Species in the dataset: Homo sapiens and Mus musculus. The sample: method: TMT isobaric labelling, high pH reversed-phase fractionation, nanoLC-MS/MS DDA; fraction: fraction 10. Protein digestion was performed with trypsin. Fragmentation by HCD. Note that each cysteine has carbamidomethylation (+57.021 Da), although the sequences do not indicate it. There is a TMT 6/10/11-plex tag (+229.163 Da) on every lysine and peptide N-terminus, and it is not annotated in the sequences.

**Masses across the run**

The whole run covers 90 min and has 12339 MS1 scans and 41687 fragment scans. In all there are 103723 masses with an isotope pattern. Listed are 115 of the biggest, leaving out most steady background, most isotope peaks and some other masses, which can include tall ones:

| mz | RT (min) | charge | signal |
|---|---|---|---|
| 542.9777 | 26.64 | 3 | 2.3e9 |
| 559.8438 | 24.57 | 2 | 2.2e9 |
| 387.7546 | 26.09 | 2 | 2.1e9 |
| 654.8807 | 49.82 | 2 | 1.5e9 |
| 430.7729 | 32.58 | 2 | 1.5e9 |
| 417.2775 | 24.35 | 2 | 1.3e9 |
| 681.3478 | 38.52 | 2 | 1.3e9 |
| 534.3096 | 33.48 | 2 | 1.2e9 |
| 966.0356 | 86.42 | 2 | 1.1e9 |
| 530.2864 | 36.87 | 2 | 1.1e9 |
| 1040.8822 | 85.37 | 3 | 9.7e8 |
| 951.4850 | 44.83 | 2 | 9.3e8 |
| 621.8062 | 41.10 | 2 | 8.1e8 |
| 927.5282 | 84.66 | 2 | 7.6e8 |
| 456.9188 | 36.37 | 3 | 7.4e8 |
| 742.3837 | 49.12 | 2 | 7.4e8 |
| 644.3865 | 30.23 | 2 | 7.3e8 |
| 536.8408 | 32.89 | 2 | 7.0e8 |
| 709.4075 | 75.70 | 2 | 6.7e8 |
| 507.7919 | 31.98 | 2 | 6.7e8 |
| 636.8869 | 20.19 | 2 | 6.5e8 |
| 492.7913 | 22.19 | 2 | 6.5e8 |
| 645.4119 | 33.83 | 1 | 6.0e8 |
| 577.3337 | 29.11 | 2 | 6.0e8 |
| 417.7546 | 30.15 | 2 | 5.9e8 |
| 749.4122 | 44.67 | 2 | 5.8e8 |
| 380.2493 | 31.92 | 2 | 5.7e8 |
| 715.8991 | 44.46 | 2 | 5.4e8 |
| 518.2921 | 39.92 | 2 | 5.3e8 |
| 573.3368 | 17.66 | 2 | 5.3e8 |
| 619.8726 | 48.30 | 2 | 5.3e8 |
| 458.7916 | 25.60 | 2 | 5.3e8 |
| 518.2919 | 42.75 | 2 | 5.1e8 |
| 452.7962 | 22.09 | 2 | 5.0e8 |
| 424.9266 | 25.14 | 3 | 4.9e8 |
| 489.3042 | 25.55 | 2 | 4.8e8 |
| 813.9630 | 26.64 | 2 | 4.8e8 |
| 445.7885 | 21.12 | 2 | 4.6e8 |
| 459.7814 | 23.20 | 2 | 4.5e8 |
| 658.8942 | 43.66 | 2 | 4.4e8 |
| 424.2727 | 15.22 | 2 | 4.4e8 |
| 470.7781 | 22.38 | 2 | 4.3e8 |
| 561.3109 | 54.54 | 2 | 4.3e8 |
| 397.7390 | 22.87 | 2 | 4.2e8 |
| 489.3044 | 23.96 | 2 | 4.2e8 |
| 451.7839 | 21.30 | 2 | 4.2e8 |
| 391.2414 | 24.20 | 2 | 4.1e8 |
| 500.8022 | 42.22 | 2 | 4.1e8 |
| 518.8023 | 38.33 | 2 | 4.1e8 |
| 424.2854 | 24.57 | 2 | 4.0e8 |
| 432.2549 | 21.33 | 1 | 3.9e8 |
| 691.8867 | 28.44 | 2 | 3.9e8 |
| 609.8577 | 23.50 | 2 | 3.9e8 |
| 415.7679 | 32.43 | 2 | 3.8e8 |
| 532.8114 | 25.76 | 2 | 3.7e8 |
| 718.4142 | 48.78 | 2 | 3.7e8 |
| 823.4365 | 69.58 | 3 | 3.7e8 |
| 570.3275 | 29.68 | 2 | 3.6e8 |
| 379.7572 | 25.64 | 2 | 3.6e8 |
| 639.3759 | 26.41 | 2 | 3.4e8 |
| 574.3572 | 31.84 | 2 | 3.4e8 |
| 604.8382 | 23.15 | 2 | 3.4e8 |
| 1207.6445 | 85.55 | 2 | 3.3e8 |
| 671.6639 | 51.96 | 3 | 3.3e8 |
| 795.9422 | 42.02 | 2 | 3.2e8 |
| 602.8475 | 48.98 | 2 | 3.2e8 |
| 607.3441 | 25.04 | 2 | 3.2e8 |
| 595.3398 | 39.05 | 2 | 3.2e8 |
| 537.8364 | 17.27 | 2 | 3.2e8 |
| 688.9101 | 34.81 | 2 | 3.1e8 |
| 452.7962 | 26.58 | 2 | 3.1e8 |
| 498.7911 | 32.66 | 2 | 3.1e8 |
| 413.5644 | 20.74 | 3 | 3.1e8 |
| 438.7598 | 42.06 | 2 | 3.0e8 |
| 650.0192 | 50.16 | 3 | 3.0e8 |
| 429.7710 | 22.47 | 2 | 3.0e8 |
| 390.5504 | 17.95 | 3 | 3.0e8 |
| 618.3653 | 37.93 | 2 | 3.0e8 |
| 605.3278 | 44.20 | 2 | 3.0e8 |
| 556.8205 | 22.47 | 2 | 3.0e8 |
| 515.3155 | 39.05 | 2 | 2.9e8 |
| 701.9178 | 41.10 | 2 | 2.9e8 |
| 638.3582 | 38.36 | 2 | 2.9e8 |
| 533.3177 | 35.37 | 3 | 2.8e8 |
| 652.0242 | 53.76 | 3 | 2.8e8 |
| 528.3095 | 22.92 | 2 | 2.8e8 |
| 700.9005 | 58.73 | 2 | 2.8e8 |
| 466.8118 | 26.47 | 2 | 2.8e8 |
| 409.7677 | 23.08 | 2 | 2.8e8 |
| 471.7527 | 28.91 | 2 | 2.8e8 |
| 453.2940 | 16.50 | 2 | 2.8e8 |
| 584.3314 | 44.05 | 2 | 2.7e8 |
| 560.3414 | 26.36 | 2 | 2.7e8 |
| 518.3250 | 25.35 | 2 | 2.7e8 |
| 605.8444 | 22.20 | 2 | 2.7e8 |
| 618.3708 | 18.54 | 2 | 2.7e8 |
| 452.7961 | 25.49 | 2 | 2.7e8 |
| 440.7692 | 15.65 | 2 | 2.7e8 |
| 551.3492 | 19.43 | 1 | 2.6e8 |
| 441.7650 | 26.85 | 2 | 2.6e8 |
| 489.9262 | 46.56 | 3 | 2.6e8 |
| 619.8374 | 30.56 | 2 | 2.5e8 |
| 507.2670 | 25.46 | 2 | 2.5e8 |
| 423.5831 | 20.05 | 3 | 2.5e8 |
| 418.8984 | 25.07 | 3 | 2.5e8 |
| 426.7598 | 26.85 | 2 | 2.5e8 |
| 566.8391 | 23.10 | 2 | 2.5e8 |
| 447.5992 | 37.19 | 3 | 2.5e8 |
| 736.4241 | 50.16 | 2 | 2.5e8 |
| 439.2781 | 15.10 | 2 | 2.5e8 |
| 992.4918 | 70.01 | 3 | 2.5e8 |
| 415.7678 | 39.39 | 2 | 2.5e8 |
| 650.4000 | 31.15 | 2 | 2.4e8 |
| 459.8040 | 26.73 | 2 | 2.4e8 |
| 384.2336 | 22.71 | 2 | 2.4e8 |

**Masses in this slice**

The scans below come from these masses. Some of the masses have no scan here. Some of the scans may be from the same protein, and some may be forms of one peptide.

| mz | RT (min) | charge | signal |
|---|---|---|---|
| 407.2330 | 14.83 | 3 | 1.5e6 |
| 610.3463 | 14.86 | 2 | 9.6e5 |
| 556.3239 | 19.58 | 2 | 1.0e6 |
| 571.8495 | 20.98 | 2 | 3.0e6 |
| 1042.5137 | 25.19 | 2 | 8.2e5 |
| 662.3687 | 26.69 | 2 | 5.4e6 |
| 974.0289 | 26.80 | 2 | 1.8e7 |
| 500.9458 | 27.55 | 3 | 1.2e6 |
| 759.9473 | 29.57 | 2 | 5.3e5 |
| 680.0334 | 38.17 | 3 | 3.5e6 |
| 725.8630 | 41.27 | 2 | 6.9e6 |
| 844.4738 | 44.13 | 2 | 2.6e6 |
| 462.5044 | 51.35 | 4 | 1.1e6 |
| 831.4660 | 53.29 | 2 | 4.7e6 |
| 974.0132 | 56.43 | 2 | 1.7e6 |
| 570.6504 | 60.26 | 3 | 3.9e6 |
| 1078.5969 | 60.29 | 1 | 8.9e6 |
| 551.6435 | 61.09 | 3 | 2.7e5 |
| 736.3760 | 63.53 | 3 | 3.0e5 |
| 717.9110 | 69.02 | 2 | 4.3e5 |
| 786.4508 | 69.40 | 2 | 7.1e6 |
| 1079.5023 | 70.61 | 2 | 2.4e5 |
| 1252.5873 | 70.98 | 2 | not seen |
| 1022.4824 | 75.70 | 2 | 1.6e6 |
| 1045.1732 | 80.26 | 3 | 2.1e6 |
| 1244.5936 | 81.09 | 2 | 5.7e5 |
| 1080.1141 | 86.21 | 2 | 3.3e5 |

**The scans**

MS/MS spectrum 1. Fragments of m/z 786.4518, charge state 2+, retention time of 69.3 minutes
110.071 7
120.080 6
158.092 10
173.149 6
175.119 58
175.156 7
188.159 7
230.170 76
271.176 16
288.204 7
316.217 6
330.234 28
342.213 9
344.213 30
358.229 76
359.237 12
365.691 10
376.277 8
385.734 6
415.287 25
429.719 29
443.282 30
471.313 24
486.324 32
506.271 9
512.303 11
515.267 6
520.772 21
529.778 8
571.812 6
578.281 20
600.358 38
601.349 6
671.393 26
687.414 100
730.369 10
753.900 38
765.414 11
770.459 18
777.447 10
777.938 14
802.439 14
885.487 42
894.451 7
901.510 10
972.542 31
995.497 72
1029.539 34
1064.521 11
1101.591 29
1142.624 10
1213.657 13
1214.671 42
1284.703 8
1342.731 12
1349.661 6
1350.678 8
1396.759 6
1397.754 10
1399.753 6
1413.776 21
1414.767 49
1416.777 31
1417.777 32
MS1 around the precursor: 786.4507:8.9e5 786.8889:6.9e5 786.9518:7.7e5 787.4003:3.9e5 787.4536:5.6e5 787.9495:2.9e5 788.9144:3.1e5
Assignment: QLEAVDSGLAALR
Confidence in the match: 99%
From: Structural maintenance of chromosomes protein 5 (Smc5, Q8CG46)
Assignments: [(158.092, "y1-NH3"), (175.119, "y1"), (230.170, "intact tag"), (271.176, "y2-NH3"), (288.204, "y2"), (330.234, "a1"), (342.213, "y3-NH3"), (344.213, "y7++"), (358.229, "b1"), (359.237, "y3"), (471.313, "b2"), (600.358, "b3"), (671.393, "b4"), (687.414, "y7"), (770.459, "b5"), (777.447, "parent-H2O++"), (777.938, "parent-NH3++"), (802.439, "y8"), (885.487, "b6"), (901.510, "y9"), (972.542, "y10"), (1029.539, "b8"), (1101.591, "y11"), (1142.624, "b9"), (1213.657, "b10"), (1214.671, "y12"), (1284.703, "b11")]

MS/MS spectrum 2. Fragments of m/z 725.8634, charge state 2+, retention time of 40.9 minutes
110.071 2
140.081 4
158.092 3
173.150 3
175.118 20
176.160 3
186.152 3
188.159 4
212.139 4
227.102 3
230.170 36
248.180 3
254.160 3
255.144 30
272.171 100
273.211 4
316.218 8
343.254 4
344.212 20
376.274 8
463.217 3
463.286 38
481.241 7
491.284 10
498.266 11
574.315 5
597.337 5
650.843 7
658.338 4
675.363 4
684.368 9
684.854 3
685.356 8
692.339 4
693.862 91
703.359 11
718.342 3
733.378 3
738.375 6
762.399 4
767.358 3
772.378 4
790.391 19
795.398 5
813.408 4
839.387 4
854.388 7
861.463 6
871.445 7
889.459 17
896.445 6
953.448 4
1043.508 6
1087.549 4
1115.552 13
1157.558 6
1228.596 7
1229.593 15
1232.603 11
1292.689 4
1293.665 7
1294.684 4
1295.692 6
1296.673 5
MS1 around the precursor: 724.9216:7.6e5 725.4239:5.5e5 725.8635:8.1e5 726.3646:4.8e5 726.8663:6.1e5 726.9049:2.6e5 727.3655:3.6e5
Assignment: NFM[+15.9949]ESVPEPR
Confidence in the match: 99%
From: Protein 4.1 (Epb41, P48193)
Assignments: [(158.092, "y1-NH3"), (175.118, "y1"), (227.102, "internal PE"), (230.170, "intact tag"), (254.160, "y2-H2O"), (255.144, "y2-NH3"), (272.171, "y2"), (316.218, "a1"), (344.212, "b1"), (463.286, "a2"), (481.241, "y4-NH3"), (491.284, "b2"), (498.266, "y4"), (574.315, "b3-CH4SO"), (597.337, "y5"), (684.368, "y6"), (693.862, "parent-CH4SO++"), (703.359, "b4-CH4SO"), (767.358, "b4"), (790.391, "b5-CH4SO"), (795.398, "y7-H2O"), (813.408, "y7"), (854.388, "b5"), (889.459, "b6-CH4SO"), (896.445, "y8-CH4SO"), (1043.508, "y9-CH4SO"), (1115.552, "b8-CH4SO")]

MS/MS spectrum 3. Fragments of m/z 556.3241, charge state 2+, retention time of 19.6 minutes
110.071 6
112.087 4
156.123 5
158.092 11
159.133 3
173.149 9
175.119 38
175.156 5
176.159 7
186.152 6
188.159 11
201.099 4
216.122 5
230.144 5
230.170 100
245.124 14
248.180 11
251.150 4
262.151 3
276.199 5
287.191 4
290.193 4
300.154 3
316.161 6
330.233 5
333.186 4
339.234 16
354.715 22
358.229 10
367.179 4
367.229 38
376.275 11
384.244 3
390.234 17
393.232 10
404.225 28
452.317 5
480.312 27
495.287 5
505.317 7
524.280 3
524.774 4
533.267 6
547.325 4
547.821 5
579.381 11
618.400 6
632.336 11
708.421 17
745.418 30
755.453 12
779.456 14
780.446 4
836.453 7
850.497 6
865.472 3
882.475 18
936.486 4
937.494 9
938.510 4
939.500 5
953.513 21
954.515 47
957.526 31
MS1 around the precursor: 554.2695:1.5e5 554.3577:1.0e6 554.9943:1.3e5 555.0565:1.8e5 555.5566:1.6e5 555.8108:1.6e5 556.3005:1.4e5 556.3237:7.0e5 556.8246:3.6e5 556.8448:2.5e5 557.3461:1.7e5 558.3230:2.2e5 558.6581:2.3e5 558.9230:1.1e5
Assignment: HLVEAASR
Confidence in the match: 99%
From: Sec1 family domain-containing protein 2 (Scfd2, Q8BTY8)
Assignments: [(110.071, "immonium H"), (112.087, "immonium R-NH3"), (158.092, "y1-NH3"), (175.119, "y1"), (230.170, "intact tag"), (245.124, "y2-NH3"), (262.151, "y2"), (300.154, "internal VEA"), (316.161, "y3-NH3"), (333.186, "y3"), (339.234, "a1"), (354.715, "b4++"), (367.229, "b1"), (390.234, "b5++"), (404.225, "y4"), (452.317, "a2"), (480.312, "b2"), (533.267, "y5"), (579.381, "b3"), (632.336, "y6"), (708.421, "b4"), (745.418, "y7"), (779.456, "b5"), (850.497, "b6")]

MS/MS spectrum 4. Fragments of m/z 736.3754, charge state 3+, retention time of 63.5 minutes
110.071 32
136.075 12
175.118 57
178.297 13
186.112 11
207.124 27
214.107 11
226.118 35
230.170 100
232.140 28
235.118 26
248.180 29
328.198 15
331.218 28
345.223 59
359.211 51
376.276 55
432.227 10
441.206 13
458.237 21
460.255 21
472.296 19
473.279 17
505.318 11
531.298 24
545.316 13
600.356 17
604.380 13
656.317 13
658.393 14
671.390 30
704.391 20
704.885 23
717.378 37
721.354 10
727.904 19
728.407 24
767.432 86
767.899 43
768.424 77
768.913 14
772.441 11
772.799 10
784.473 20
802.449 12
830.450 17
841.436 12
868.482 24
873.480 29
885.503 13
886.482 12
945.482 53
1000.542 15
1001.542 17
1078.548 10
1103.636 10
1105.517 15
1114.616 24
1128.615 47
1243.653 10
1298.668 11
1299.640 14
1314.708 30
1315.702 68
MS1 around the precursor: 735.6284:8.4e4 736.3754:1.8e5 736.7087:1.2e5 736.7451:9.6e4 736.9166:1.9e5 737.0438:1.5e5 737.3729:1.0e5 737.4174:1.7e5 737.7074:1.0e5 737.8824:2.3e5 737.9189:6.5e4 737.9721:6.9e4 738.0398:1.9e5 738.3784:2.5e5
Assignment: TEAWLDCPHTPVLPEGR
Confidence in the match: 99%
From: Kelch domain-containing protein 3 (Klhdc3, Q8VEM9)
Assignments: [(110.071, "immonium H"), (175.118, "y1"), (230.170, "intact tag"), (232.140, "y2"), (331.218, "b1"), (441.206, "y4-NH3"), (458.237, "y4"), (460.255, "b2"), (531.298, "b3"), (717.378, "b4"), (767.432, "y7"), (830.450, "b5"), (868.482, "y8"), (945.482, "b6"), (1105.517, "b7")]
Probably co-isolated: ELQALSEQLGR (2+), giving y3 345.223, b2 472.296, y4 473.279, b3 600.356, b4 671.390, b5 784.473, y8 873.480, b7 1000.542, y10 1114.616

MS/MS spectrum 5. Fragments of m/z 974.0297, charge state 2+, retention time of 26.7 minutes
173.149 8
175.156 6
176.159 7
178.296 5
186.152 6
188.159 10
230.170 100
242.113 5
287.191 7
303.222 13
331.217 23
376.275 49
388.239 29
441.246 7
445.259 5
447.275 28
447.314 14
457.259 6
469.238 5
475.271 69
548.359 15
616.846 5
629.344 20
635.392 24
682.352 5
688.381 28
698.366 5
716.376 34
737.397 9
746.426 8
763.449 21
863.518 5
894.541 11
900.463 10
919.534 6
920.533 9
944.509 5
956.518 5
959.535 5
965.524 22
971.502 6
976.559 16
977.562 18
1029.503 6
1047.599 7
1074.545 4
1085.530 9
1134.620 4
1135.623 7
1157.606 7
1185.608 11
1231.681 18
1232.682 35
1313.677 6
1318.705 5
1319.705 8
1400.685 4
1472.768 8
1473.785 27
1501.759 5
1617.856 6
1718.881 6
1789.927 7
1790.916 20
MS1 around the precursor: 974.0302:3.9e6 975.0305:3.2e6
Assignment: TGSPGSPSAGGVQSTAK
Confidence in the match: 99%
From: Cytoplasmic dynein 1 light intermediate chain 2 (Dync1li2, Q6PDL0)
Assignments: [(230.170, "intact tag"), (242.113, "internal GSP"), (303.222, "a1"), (331.217, "b1"), (376.275, "y1"), (388.239, "b2"), (447.275, "a3"), (447.314, "y2"), (457.259, "b3-H2O"), (469.238, "internal PSAGGV"), (475.271, "b3"), (548.359, "y3"), (629.344, "b5"), (635.392, "y4"), (688.381, "a6"), (698.366, "b6-H2O"), (716.376, "b6"), (746.426, "y5-NH3"), (763.449, "y5"), (900.463, "b8"), (919.534, "y7"), (959.535, "y8-NH3"), (965.524, "parent-NH3++"), (971.502, "b9"), (976.559, "y8"), (977.562, "y8 M+1"), (1047.599, "y9"), (1134.620, "y10"), (1231.681, "y11"), (1318.705, "y12")]

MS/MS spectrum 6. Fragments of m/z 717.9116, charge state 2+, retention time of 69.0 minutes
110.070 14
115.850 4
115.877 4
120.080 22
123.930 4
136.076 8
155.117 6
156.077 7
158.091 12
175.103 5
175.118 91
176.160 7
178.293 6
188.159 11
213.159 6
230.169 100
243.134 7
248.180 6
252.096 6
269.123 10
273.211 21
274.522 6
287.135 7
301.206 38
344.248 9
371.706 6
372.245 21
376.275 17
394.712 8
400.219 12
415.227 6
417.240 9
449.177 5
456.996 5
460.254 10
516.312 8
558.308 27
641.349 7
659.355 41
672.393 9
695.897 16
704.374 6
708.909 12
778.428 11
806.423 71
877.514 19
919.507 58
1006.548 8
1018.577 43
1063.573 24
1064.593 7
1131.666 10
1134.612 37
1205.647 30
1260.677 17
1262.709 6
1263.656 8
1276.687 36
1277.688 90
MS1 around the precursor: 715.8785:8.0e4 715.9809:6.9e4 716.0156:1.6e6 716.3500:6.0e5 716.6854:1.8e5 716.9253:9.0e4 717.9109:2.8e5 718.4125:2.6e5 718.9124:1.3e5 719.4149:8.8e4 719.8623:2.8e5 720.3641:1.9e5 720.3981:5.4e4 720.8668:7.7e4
Assignment: AAGETFLVLER
Confidence in the match: 99%
From: NCK-interacting protein with SH3 domain (Nckipsd, Q9ESJ4)
Assignments: [(120.080, "immonium F"), (158.091, "y1-NH3"), (175.118, "y1"), (213.159, "internal LV"), (230.169, "intact tag"), (243.134, "internal LE"), (273.211, "a1"), (287.135, "y2-NH3"), (301.206, "b1"), (344.248, "a2"), (372.245, "b2"), (400.219, "y3-NH3"), (417.240, "y3"), (516.312, "y4"), (558.308, "b4"), (641.349, "b5-H2O"), (659.355, "b5"), (708.909, "parent-H2O++"), (778.428, "a6"), (806.423, "b6"), (877.514, "y7"), (919.507, "b7"), (1006.548, "y8"), (1018.577, "b8"), (1063.573, "y9"), (1131.666, "b9"), (1134.612, "y10")]

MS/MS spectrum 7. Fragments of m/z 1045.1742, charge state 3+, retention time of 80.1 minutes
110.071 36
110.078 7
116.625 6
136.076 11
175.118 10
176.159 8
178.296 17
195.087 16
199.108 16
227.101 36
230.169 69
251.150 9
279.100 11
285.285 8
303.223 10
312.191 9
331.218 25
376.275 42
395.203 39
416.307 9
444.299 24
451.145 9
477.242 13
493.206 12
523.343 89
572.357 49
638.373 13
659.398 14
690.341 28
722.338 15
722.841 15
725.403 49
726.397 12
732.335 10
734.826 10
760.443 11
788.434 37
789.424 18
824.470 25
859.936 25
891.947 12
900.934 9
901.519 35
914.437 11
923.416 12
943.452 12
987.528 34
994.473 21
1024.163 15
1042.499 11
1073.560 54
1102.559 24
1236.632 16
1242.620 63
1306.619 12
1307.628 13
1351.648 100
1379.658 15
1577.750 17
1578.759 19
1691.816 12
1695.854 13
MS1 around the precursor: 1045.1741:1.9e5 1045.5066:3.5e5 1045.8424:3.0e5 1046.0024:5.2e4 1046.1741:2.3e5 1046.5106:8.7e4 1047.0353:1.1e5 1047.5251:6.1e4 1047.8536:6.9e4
Assignment: TIQSELGDYDPELHGM[+15.9949]DYVSDFK
Confidence in the match: 99%
From: Protein 4.1 (Epb41, P48193)
Assignments: [(110.071, "immonium H"), (136.076, "immonium Y"), (195.087, "internal HG"), (199.108, "internal PE-CO"), (227.101, "internal PE"), (230.169, "intact tag"), (251.150, "internal LH"), (303.223, "a1"), (331.218, "b1"), (376.275, "y1"), (416.307, "a2"), (444.299, "b2"), (451.145, "internal GDYD"), (477.242, "internal PELH"), (523.343, "y2"), (572.357, "b3"), (638.373, "y3"), (659.398, "b4"), (690.341, "y10-CH4SO++"), (722.338, "y10++"), (722.841, "y10++ M+1"), (725.403, "y4"), (760.443, "a5"), (788.434, "b5"), (824.470, "y5"), (859.936, "y13-CH4SO++"), (891.947, "y13++"), (901.519, "b6"), (914.437, "b14++"), (987.528, "y6"), (1073.560, "b8"), (1102.559, "y7"), (1236.632, "b9"), (1242.620, "y9-CH4SO"), (1306.619, "y9"), (1307.628, "y9 M+1"), (1351.648, "b10"), (1577.750, "b12"), (1578.759, "b12 M+1")]

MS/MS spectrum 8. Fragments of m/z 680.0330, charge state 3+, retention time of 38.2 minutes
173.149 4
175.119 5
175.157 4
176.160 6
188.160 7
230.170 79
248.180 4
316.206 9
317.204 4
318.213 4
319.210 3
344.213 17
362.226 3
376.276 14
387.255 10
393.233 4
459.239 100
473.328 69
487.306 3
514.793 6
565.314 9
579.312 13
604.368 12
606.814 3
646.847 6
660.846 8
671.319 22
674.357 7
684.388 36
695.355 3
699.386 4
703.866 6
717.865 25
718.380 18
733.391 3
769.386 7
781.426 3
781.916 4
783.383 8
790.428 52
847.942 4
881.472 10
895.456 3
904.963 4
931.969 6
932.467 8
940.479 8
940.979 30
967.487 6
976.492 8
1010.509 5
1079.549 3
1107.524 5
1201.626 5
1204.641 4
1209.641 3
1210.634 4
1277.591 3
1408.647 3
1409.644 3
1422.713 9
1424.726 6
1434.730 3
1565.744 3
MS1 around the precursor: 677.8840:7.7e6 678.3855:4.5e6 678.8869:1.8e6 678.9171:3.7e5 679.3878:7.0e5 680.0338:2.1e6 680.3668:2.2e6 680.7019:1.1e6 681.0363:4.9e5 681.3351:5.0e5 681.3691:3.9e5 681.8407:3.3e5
Assignment: NDPDKEYNMPK
Confidence in the match: 99%
From: Exocyst complex component 7 (Exoc7, O35250)
Assignments: [(230.170, "intact tag"), (344.213, "b1"), (376.276, "y1"), (459.239, "b2"), (473.328, "y2"), (487.306, "internal KE"), (514.793, "b5++"), (579.312, "b6++"), (604.368, "y3"), (660.846, "b7++"), (671.319, "b4"), (674.357, "parent-NH3+++"), (684.388, "y7++"), (699.386, "internal PDKE"), (717.865, "b8++"), (733.391, "y8-NH3++"), (781.426, "y9-H2O++"), (781.916, "y9-NH3++"), (783.383, "b9++"), (790.428, "y9++"), (847.942, "y10++"), (881.472, "y5"), (976.492, "internal PDKEYN"), (1010.509, "y6"), (1434.730, "b8"), (1565.744, "b9")]

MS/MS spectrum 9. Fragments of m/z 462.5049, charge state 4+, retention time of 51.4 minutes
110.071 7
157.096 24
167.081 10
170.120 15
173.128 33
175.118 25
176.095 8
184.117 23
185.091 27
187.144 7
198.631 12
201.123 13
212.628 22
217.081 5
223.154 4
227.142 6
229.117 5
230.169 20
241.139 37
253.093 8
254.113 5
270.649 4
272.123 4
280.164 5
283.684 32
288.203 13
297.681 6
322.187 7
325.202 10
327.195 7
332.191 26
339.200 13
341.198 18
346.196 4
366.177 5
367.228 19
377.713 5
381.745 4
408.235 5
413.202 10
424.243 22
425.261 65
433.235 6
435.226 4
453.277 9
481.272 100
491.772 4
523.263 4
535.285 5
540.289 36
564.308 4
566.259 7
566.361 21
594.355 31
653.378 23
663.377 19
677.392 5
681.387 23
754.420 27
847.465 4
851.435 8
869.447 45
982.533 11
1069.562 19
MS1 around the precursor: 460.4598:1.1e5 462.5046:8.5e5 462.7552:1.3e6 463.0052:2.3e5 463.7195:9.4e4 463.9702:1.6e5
Assignment: HGGLSPSIDTLDHIR
Confidence in the match: 99%
From: Serine/threonine-protein phosphatase 2A catalytic subunit alpha isoform (Ppp2ca, P63330) (or a close relative)
Assignments: [(110.071, "immonium H"), (157.096, "internal SP-CO"), (167.081, "internal SP-H2O"), (173.128, "internal LS-CO"), (175.118, "y1"), (184.117, "b1++"), (185.091, "internal SP"), (201.123, "internal LS"), (212.628, "b2++"), (217.081, "internal DT"), (229.117, "internal ID"), (230.169, "intact tag"), (241.139, "b3++"), (253.093, "internal DH"), (254.113, "internal SPS-H2O"), (270.649, "y4++"), (272.123, "internal SPS"), (288.203, "y2"), (297.681, "b4++"), (332.191, "b5-H2O++"), (341.198, "b5++"), (366.177, "internal LDH"), (367.228, "b1"), (377.713, "y6++"), (408.235, "y3-NH3"), (413.202, "internal PSID"), (425.261, "y3"), (433.235, "b7++"), (435.226, "y7++"), (453.277, "a3"), (481.272, "b3"), (491.772, "y8++"), (523.263, "y4-NH3"), (535.285, "y9++"), (540.289, "y4"), (566.361, "a4"), (594.355, "b4"), (653.378, "y5"), (663.377, "b5-H2O"), (681.387, "b5"), (754.420, "y6"), (847.465, "b7-H2O"), (851.435, "y7-H2O"), (869.447, "y7"), (982.533, "y8"), (1069.562, "y9")]

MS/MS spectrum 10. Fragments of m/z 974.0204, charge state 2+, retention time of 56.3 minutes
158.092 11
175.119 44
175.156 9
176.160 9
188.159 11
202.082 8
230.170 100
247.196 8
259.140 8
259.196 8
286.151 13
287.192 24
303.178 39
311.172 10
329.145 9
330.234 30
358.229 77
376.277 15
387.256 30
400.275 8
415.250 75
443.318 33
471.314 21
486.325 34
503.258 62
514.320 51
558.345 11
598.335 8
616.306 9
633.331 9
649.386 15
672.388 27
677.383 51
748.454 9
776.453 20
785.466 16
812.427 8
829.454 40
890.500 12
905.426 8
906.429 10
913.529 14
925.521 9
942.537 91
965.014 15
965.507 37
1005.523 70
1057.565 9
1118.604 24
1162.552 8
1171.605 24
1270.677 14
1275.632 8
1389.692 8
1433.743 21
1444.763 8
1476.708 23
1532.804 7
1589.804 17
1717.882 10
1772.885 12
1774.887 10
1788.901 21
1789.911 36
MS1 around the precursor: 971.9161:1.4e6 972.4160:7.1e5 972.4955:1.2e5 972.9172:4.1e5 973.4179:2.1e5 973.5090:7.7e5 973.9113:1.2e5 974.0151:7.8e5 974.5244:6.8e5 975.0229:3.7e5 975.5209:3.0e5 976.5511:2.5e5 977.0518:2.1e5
Assignment: GQVYVNDLPVNSGVTR
Confidence in the match: 90%
From: Glycoprotein integral membrane protein 1 (Ginm1, Q91WR6)
Assignments: [(158.092, "y1-NH3"), (175.119, "y1"), (202.082, "internal NS"), (230.170, "intact tag"), (259.140, "y2-NH3"), (259.196, "a1"), (287.192, "b1"), (311.172, "internal PVN"), (329.145, "internal VND"), (387.256, "a2"), (415.250, "b2"), (486.325, "a3"), (514.320, "b3"), (616.306, "y6-NH3"), (633.331, "y6"), (649.386, "a4"), (677.383, "b4"), (748.454, "a5"), (776.453, "b5"), (812.427, "y8-NH3"), (829.454, "y8"), (890.500, "b6"), (925.521, "y9-NH3"), (942.537, "y9"), (965.014, "parent-H2O++"), (965.507, "parent-NH3++"), (1005.523, "b7"), (1057.565, "y10"), (1118.604, "b8"), (1171.605, "y11"), (1270.677, "y12"), (1433.743, "y13"), (1532.804, "y14")]
Probably co-isolated: QISNLQQSISDAEQR (2+), giving y2 303.178, b2 471.314, y4 503.258, b3 558.345, b4 672.388, b6 913.529

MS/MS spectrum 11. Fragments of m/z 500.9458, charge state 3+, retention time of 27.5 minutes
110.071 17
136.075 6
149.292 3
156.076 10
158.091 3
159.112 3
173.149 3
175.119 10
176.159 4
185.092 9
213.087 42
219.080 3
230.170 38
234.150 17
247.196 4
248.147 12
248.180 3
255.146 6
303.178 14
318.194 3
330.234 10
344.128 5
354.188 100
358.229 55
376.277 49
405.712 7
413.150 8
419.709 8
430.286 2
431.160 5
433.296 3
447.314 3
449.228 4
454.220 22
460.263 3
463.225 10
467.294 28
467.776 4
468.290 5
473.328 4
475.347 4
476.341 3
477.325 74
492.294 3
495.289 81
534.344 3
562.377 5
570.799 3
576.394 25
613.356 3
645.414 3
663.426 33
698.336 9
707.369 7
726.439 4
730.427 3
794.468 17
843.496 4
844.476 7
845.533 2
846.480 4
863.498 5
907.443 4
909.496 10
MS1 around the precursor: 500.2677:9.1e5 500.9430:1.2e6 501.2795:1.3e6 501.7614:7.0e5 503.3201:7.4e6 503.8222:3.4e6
Assignment: QHPDMSVTK
Confidence in the match: 99%
From: Protein 4.1 (Epb41, P48193) (or a close relative)
Assignments: [(110.071, "immonium H"), (185.092, "internal PD-CO"), (213.087, "internal PD"), (219.080, "internal MS"), (230.170, "intact tag"), (248.147, "b2++"), (330.234, "a1"), (344.128, "internal PDM"), (354.188, "b4++"), (358.229, "b1"), (376.277, "y1"), (419.709, "b5++"), (431.160, "internal PDMS"), (454.220, "b6-H2O++"), (463.225, "b6++"), (467.294, "a2"), (477.325, "y2"), (495.289, "b2"), (576.394, "y3"), (645.414, "y4-H2O"), (663.426, "y4"), (707.369, "b4"), (794.468, "y5"), (909.496, "y6")]

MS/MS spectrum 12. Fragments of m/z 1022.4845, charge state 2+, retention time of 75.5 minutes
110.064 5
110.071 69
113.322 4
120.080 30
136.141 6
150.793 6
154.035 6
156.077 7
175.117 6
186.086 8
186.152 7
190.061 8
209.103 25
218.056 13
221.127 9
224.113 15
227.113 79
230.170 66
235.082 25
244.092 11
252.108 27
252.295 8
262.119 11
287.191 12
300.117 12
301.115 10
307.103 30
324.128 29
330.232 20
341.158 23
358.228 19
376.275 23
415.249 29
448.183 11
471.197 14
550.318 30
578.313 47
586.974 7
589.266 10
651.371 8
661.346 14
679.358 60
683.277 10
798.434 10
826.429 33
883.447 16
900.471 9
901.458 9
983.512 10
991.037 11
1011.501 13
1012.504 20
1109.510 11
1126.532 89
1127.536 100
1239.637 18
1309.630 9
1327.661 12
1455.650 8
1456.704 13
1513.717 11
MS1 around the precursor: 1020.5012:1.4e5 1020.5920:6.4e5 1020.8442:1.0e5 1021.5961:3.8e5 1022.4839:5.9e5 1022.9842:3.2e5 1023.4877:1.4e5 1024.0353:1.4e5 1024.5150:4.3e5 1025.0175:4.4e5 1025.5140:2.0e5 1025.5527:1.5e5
Assignment: GAGYTFGQDISETFNHA
Confidence in the match: 99%
From: Serine/threonine-protein phosphatase 2A catalytic subunit alpha isoform (Ppp2ca, P63330) (or a close relative)
Assignments: [(110.071, "immonium H"), (120.080, "immonium F"), (186.086, "internal GQ"), (209.103, "y2-H2O"), (224.113, "internal NH-CO"), (227.113, "y2"), (230.170, "intact tag"), (244.092, "internal QD"), (252.108, "internal NH"), (262.119, "internal FN"), (287.191, "b1"), (301.115, "internal GQD"), (324.128, "y3-NH3"), (330.232, "a2"), (341.158, "y3"), (358.228, "b2"), (415.249, "b3"), (448.183, "internal FGQD"), (471.197, "y4-NH3"), (550.318, "a4"), (578.313, "b4"), (589.266, "y5"), (661.346, "b5-H2O"), (679.358, "b5"), (798.434, "a6"), (826.429, "b6"), (883.447, "b7"), (983.512, "a8"), (1011.501, "b8"), (1109.510, "b9-NH3"), (1126.532, "b9"), (1127.536, "b9 M+1"), (1309.630, "b11-NH3")]

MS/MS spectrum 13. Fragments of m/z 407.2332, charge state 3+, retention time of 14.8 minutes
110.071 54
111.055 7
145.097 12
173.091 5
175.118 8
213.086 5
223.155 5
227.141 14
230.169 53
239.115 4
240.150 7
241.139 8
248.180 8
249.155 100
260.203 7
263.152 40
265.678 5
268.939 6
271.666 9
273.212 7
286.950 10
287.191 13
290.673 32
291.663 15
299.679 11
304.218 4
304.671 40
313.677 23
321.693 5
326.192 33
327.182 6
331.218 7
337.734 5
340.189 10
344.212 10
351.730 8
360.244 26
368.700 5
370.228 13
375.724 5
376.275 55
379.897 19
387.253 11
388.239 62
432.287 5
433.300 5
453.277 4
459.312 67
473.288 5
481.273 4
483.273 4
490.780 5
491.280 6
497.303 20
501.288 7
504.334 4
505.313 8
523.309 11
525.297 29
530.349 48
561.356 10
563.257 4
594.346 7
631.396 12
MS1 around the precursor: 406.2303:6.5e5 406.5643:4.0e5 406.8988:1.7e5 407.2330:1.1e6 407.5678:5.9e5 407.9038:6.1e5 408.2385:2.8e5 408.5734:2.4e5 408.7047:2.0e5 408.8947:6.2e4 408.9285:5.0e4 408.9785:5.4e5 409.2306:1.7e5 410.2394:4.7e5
Assignment: GTHTAM[+15.9949]K
Confidence in the match: 99%
From: Electron transfer flavoprotein-ubiquinone oxidoreductase, mitochondrial (Etfdh, Q921G7)
Assignments: [(110.071, "immonium H"), (230.169, "intact tag"), (263.152, "b3++"), (287.191, "b1"), (304.671, "b4-H2O++"), (313.677, "b4++"), (340.189, "b5-H2O++"), (360.244, "a2"), (370.228, "b2-H2O"), (376.275, "y1"), (388.239, "b2"), (459.312, "y2-CH4SO"), (497.303, "a3"), (523.309, "y2"), (525.297, "b3"), (530.349, "y3-CH4SO"), (594.346, "y3"), (631.396, "y4-CH4SO")]

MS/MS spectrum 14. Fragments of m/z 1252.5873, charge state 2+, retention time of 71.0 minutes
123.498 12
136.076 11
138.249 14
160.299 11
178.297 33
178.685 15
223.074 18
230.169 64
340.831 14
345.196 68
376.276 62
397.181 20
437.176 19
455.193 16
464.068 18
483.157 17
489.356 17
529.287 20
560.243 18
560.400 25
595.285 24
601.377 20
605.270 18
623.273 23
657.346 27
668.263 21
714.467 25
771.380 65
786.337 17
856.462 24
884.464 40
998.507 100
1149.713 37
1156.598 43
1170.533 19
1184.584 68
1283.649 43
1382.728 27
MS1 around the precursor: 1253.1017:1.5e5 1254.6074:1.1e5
Assignment: DPSQNINWVVPEGGGGPAYNGM[+15.9949]
Confidence in the match: 99%
From: Electron transfer flavoprotein-ubiquinone oxidoreductase, mitochondrial (Etfdh, Q921G7)
Assignments: [(136.076, "immonium Y"), (223.074, "y2"), (230.169, "intact tag"), (345.196, "b1"), (483.157, "y4-NH3"), (529.287, "b3"), (657.346, "b4"), (668.263, "y6"), (771.380, "b5"), (884.464, "b6"), (998.507, "b7"), (1156.598, "a8"), (1184.584, "b8"), (1283.649, "b9"), (1382.728, "b10")]

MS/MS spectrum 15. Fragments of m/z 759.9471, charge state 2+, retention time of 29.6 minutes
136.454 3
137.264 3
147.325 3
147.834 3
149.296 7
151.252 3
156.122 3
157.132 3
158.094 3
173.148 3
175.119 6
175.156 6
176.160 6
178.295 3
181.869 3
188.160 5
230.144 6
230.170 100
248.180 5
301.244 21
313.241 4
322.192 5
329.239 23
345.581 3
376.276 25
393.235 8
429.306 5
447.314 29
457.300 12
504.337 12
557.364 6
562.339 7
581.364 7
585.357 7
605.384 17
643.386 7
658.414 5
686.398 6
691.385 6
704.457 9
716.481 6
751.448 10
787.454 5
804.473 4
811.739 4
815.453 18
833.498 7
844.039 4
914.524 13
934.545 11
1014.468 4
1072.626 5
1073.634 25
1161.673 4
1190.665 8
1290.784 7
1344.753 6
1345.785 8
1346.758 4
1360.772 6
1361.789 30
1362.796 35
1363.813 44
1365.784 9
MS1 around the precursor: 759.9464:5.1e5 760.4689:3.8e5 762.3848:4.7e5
Assignment: VQQTEVTQK
Confidence in the match: 99%
From: snRNA-activating protein complex subunit 1 (Snapc1, Q8K0S9)
Assignments: [(230.170, "intact tag"), (301.244, "a1"), (329.239, "b1"), (376.276, "y1"), (429.306, "a2"), (457.300, "b2"), (504.337, "y2"), (557.364, "a3"), (585.357, "b3"), (605.384, "y3"), (658.414, "a4"), (686.398, "b4"), (704.457, "y4"), (751.448, "parent-NH3++"), (787.454, "a5"), (815.453, "b5"), (833.498, "y5"), (914.524, "b6"), (934.545, "y6"), (1190.665, "y8")]

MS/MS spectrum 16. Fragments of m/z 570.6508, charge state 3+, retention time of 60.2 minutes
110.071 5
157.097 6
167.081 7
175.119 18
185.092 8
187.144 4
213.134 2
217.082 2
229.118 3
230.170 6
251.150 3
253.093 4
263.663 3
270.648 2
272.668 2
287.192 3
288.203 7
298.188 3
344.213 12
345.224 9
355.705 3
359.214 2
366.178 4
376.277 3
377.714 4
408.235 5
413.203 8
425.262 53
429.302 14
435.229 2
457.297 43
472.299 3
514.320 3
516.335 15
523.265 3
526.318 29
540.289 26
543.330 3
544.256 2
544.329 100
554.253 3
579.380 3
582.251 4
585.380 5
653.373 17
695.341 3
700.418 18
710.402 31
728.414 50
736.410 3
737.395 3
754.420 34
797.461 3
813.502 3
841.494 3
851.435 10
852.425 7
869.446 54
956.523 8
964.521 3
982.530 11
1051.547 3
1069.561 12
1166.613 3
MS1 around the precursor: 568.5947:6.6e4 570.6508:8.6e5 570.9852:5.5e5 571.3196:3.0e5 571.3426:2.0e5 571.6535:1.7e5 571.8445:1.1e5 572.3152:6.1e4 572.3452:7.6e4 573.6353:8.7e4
Against scan 9, the neutral mass is about 137.06 Da lighter. Shared peaks include that scan's y4++, y5, y6, y6++, y7, y7++, y8 and y9. Moved by the same mass: that scan's b3 to 344.213 (b2 here), b4 to 457.297 (b3 here), b5 to 544.329 (b4 here).
Assignment: GGLSPSIDTLDHIR
Confidence in the match: 99%
From: Serine/threonine-protein phosphatase 2A catalytic subunit alpha isoform (Ppp2ca, P63330) (or a close relative)
Assignments: [(110.071, "immonium H"), (157.097, "internal SP-CO"), (167.081, "internal SP-H2O"), (175.119, "y1"), (185.092, "internal SP"), (213.134, "y3++"), (217.082, "internal DT"), (229.118, "internal ID"), (230.170, "intact tag"), (251.150, "internal HI"), (253.093, "internal DH"), (270.648, "y4++"), (287.192, "b1"), (288.203, "y2"), (344.213, "b2"), (366.178, "internal LDH"), (377.714, "y6++"), (408.235, "y3-NH3"), (413.203, "internal PSID"), (425.262, "y3"), (429.302, "a3"), (435.229, "y7++"), (457.297, "b3"), (516.335, "a4"), (523.265, "y4-NH3"), (526.318, "b4-H2O"), (540.289, "y4"), (544.329, "b4"), (653.373, "y5"), (700.418, "a6"), (710.402, "b6-H2O"), (728.414, "b6"), (736.410, "y6-H2O"), (737.395, "y6-NH3"), (754.420, "y6"), (813.502, "a7"), (841.494, "b7"), (851.435, "y7-H2O"), (852.425, "y7-NH3"), (869.446, "y7"), (956.523, "b8"), (964.521, "y8-H2O"), (982.530, "y8"), (1051.547, "y9-H2O"), (1069.561, "y9"), (1166.613, "y10")]

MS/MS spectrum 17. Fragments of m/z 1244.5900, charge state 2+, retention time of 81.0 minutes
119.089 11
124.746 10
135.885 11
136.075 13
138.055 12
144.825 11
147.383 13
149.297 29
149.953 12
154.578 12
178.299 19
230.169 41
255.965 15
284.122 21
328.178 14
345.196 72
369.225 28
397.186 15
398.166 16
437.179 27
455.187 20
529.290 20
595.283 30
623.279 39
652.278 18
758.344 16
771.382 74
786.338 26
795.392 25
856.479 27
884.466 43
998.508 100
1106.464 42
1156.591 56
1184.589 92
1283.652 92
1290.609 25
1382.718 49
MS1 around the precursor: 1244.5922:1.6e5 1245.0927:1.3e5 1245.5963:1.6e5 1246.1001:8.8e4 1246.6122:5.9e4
Compared with scan 14, the neutral mass is about 15.99 Da lighter. The peaks in common include scan 14's b1, b3, b5, b6, b7, b8, b9 and b10. Moved by the same mass: scan 14's y6 to 652.278.
Assignment: DPSQNINWVVPEGGGGPAYNGM
Confidence in the match: 90%
From: Electron transfer flavoprotein-ubiquinone oxidoreductase, mitochondrial (Etfdh, Q921G7)
Assignments: [(136.075, "immonium Y"), (230.169, "intact tag"), (284.122, "internal PEG"), (345.196, "b1"), (398.166, "internal PEGGG"), (455.187, "internal PEGGGG"), (529.290, "b3"), (652.278, "y6"), (771.382, "b5"), (884.466, "b6"), (998.508, "b7"), (1106.464, "y12"), (1156.591, "a8"), (1184.589, "b8"), (1283.652, "b9"), (1382.718, "b10")]

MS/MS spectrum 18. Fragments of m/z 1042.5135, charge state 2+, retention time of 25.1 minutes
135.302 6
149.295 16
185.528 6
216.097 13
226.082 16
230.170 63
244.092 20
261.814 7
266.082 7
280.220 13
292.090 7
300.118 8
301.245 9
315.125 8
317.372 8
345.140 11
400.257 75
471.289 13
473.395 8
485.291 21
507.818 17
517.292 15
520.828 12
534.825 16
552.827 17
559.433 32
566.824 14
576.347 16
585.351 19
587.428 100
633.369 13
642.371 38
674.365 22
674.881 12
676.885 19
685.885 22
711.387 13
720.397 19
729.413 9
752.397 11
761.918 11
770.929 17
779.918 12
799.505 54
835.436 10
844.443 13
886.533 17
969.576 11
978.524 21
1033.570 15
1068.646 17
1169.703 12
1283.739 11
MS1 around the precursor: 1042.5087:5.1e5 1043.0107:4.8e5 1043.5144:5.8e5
Assignment: KPDSM[+15.9949]VTNSSTENEA
Confidence in the match: 90%
From: Cytoplasmic dynein 1 light intermediate chain 2 (Dync1li2, Q6PDL0)
Assignments: [(230.170, "intact tag"), (300.118, "internal PDS"), (315.125, "y3-H2O"), (345.140, "internal TEN"), (559.433, "a1"), (587.428, "b1"), (674.365, "b8++"), (752.397, "b10-H2O++"), (799.505, "b3"), (886.533, "b4"), (969.576, "b5-CH4SO"), (1033.570, "b5"), (1068.646, "b6-CH4SO")]

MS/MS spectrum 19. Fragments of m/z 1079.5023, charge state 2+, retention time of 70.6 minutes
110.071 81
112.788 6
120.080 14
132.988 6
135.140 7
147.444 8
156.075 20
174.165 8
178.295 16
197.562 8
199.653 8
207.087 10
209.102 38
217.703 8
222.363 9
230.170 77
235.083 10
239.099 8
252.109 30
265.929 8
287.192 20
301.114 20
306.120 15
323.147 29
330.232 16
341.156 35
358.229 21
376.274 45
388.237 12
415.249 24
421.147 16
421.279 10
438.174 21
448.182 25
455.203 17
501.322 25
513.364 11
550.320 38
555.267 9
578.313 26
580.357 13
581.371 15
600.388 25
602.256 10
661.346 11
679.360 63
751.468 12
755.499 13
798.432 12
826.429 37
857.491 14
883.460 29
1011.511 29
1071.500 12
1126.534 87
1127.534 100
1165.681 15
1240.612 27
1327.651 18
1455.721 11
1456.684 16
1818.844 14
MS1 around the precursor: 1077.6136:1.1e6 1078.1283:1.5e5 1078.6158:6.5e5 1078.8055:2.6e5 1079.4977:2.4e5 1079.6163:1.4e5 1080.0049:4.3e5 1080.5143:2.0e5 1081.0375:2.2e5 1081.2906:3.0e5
Compared with scan 12, the neutral mass is about 114.04 Da heavier. Shared peaks include scan 12's b2, b3, b4, b5, b6, b7, b8 and b9. Moved by the same mass: scan 12's y2 to 341.156 (y3 here), y3 to 455.203 (y4 here).
Assignment: GAGYTFGQDISETFNHAN
Confidence in the match: 99%
From: Serine/threonine-protein phosphatase 2A catalytic subunit alpha isoform (Ppp2ca, P63330) (or a close relative)
Assignments: [(110.071, "immonium H"), (120.080, "immonium F"), (230.170, "intact tag"), (287.192, "b1"), (301.114, "internal GQD"), (323.147, "y3-H2O"), (330.232, "a2"), (341.156, "y3"), (358.229, "b2"), (415.249, "b3"), (438.174, "y4-NH3"), (448.182, "internal FGQD"), (455.203, "y4"), (550.320, "a4"), (578.313, "b4"), (661.346, "b5-H2O"), (679.360, "b5"), (798.432, "a6"), (826.429, "b6"), (883.460, "b7"), (1011.511, "b8"), (1126.534, "b9"), (1127.534, "b9 M+1")]

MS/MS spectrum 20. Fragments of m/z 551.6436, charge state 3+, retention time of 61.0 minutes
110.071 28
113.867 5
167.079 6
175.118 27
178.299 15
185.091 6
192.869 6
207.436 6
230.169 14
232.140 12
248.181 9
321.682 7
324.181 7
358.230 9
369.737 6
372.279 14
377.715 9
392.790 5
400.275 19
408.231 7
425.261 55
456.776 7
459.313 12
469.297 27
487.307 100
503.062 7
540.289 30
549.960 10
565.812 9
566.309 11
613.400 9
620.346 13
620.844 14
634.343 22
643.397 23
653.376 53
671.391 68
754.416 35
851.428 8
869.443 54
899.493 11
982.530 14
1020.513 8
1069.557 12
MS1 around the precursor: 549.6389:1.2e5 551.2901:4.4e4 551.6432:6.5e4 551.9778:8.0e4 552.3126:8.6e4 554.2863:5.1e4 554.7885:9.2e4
Against scan 16, this peptide measures about 57.02 Da lighter. Recurring here: that scan's y3, y4, y5, y6, y6++, y7, y8 and y9. Shifted by that mass: that scan's b3 to 400.275 (b2 here), b4 to 487.307 (b3 here), b6 to 671.391 (b5 here), b8 to 899.493 (b7 here).
Assignment: GLSPSIDTLDHIR
Confidence in the match: 99%
From: Serine/threonine-protein phosphatase 2A catalytic subunit alpha isoform (Ppp2ca, P63330) (or a close relative)
Assignments: [(110.071, "immonium H"), (167.079, "internal SP-H2O"), (175.118, "y1"), (185.091, "internal SP"), (230.169, "intact tag"), (372.279, "a2"), (377.715, "y6++"), (400.275, "b2"), (408.231, "y3-NH3"), (425.261, "y3"), (459.313, "a3"), (469.297, "b3-H2O"), (487.307, "b3"), (540.289, "y4"), (643.397, "a5"), (653.376, "y5"), (671.391, "b5"), (754.416, "y6"), (851.428, "y7-H2O"), (869.443, "y7"), (899.493, "b7"), (982.530, "y8"), (1069.557, "y9")]

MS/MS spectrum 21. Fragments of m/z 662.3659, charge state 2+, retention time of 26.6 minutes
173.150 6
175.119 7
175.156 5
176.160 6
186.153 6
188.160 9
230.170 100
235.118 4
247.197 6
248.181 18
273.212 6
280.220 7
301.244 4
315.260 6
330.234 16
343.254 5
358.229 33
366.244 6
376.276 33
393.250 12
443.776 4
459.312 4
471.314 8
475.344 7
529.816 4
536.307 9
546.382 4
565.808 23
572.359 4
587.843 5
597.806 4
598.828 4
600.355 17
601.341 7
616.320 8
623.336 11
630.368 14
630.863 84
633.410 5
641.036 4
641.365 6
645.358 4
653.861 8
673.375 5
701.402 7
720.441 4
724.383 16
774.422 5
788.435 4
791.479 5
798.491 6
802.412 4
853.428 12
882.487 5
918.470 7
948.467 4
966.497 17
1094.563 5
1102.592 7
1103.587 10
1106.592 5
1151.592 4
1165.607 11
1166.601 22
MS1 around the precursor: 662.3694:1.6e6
Assignment: QLETSCK
Confidence in the match: 90%
From: Structural maintenance of chromosomes protein 5 (Smc5, Q8CG46)
Assignments: [(230.170, "intact tag"), (330.234, "a1"), (358.229, "b1"), (376.276, "y1"), (471.314, "b2"), (536.307, "y2"), (572.359, "a3"), (600.355, "b3"), (623.336, "y3"), (653.861, "parent-NH3++"), (701.402, "b4"), (724.383, "y4"), (788.435, "b5"), (853.428, "y5"), (948.467, "b6")]

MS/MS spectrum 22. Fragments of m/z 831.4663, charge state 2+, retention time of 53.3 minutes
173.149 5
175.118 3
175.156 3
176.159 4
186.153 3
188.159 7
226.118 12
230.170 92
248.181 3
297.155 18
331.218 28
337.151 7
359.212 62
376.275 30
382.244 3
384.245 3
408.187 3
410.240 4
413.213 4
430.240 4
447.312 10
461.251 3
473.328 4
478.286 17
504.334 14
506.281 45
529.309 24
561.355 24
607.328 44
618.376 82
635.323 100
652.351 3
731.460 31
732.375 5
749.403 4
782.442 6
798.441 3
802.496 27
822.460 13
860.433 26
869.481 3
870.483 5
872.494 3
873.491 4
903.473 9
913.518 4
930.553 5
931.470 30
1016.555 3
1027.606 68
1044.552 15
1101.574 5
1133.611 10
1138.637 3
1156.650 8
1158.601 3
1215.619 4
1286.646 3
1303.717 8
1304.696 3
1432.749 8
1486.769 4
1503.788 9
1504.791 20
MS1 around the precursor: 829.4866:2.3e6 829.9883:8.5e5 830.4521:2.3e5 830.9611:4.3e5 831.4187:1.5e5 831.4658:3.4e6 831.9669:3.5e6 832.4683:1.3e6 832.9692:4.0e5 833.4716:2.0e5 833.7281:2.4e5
Assignment: EFEPQAIGGGAK
Confidence in the match: 99%
From: Sec1 family domain-containing protein 2 (Scfd2, Q8BTY8)
Assignments: [(226.118, "internal PQ"), (230.170, "intact tag"), (297.155, "internal PQA"), (331.218, "a1"), (359.212, "b1"), (376.275, "y1"), (410.240, "internal PQAI"), (447.312, "y2"), (478.286, "a2"), (504.334, "y3"), (506.281, "b2"), (561.355, "y4"), (607.328, "a3"), (618.376, "y5"), (635.323, "b3"), (731.460, "y6"), (732.375, "b4"), (802.496, "y7"), (822.460, "parent-H2O++"), (860.433, "b5"), (903.473, "a6"), (930.553, "y8"), (931.470, "b6"), (1016.555, "a7"), (1027.606, "y9"), (1044.552, "b7"), (1101.574, "b8"), (1138.637, "y10-H2O"), (1156.650, "y10"), (1158.601, "b9"), (1215.619, "b10"), (1286.646, "b11"), (1303.717, "y11")]

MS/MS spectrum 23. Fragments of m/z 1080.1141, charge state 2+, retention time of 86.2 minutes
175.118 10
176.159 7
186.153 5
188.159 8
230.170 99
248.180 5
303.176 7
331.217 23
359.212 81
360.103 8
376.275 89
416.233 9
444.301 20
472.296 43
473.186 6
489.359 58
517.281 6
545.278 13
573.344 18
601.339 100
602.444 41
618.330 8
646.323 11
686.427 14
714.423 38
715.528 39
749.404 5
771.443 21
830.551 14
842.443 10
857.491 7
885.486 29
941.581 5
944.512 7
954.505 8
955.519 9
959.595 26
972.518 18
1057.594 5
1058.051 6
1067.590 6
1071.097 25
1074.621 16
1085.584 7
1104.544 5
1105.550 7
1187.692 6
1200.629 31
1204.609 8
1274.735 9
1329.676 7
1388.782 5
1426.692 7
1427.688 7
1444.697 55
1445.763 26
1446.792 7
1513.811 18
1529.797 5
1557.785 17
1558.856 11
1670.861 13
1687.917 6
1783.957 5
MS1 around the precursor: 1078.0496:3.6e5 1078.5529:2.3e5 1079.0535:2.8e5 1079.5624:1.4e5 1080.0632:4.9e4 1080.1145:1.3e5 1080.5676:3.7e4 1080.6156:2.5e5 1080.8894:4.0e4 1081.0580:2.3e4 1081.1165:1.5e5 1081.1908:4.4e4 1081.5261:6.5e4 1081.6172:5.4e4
Assignment: EIELGNSLDEDIILK
Confidence in the match: 99%
From: Protein 4.1 (Epb41, P48193)
Assignments: [(230.170, "intact tag"), (331.217, "a1"), (359.212, "b1"), (360.103, "internal DED"), (376.275, "y1"), (444.301, "a2"), (472.296, "b2"), (473.186, "internal LDED"), (489.359, "y2"), (573.344, "a3"), (601.339, "b3"), (602.444, "y3"), (686.427, "a4"), (714.423, "b4"), (715.528, "y4"), (771.443, "b5"), (830.551, "y5"), (857.491, "a6"), (885.486, "b6"), (941.581, "y6-H2O"), (954.505, "b7-H2O"), (959.595, "y6"), (972.518, "b7"), (1057.594, "y7-NH3"), (1067.590, "b8-H2O"), (1074.621, "y7"), (1200.629, "b9"), (1274.735, "y9"), (1329.676, "b10"), (1388.782, "y10"), (1426.692, "b11-H2O"), (1427.688, "b11-H2O M+1"), (1444.697, "b11"), (1529.797, "a12"), (1557.785, "b12"), (1670.861, "b13"), (1687.917, "y13"), (1783.957, "b14")]

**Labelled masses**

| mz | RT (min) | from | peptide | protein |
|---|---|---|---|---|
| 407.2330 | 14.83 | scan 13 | GTHTAM[+15.9949]K | Etfdh |
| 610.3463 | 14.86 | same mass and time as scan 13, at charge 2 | GTHTAM[+15.9949]K | Etfdh |
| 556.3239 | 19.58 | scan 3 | HLVEAASR | Scfd2 |
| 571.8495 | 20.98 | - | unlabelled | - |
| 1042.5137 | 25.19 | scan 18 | KPDSM[+15.9949]VTNSSTENEA | Dync1li2 |
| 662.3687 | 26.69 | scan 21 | QLETSCK | Smc5 |
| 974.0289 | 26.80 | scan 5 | TGSPGSPSAGGVQSTAK | Dync1li2 |
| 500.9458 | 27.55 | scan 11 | QHPDMSVTK | Epb41 (or a close relative) |
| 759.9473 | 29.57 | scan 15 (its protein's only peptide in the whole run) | VQQTEVTQK | Snapc1 (rests on one peptide) |
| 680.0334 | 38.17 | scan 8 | NDPDKEYNMPK | Exoc7 |
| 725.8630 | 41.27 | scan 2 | NFM[+15.9949]ESVPEPR | Epb41 |
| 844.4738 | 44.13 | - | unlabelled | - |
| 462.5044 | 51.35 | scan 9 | HGGLSPSIDTLDHIR | Ppp2ca (or a close relative) |
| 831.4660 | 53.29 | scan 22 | EFEPQAIGGGAK | Scfd2 |
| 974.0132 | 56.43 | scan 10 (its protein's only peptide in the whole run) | GQVYVNDLPVNSGVTR | Ginm1 (rests on one peptide) |
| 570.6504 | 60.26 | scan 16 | GGLSPSIDTLDHIR | Ppp2ca (or a close relative) |
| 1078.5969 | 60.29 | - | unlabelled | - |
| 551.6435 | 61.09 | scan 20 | GLSPSIDTLDHIR | Ppp2ca (or a close relative) |
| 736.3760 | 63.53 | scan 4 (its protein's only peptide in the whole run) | TEAWLDCPHTPVLPEGR | Klhdc3 (rests on one peptide) |
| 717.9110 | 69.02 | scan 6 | AAGETFLVLER | Nckipsd |
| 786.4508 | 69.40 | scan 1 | QLEAVDSGLAALR | Smc5 |
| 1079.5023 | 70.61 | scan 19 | GAGYTFGQDISETFNHAN | Ppp2ca (or a close relative) |
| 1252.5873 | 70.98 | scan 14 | DPSQNINWVVPEGGGGPAYNGM[+15.9949] | Etfdh |
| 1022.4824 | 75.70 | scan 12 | GAGYTFGQDISETFNHA | Ppp2ca (or a close relative) |
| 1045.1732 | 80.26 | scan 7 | TIQSELGDYDPELHGM[+15.9949]DYVSDFK | Epb41 |
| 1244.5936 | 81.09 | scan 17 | DPSQNINWVVPEGGGGPAYNGM | Etfdh |
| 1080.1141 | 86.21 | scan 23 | EIELGNSLDEDIILK | Epb41 |

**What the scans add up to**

- Scans 1 and 21: 2 peptides of Structural maintenance of chromosomes protein 5 (Smc5, Q8CG46). These scans cover residues 224-230 and 665-677 of its 1101 residues.
- Scans 2, 7, 11 and 23: 4 peptides of Protein 4.1 (Epb41, P48193). These scans cover residues 117-131, 333-355, 685-694 and 838-846 of its 858 residues. 1 of the peptides could also come from a close relative.
- Scans 3 and 22: 2 peptides of Sec1 family domain-containing protein 2 (Scfd2, Q8BTY8). These scans cover residues 58-69 and 362-369 of its 684 residues.
- Scans 5 and 18: 2 peptides of Cytoplasmic dynein 1 light intermediate chain 2 (Dync1li2, Q6PDL0). These scans cover residues 441-457 and 478-492 of its 492 residues.
- Scans 9, 12, 16, 19 and 20: 5 peptides of Serine/threonine-protein phosphatase 2A catalytic subunit alpha isoform (Ppp2ca, P63330). These scans cover residues 167-181 and 215-232 of its 309 residues. Each could also come from a close relative.
- Scans 13, 14 and 17: 2 peptides of Electron transfer flavoprotein-ubiquinone oxidoreductase, mitochondrial (Etfdh, Q921G7). These scans cover residues 398-404 and 595-616 of its 616 residues.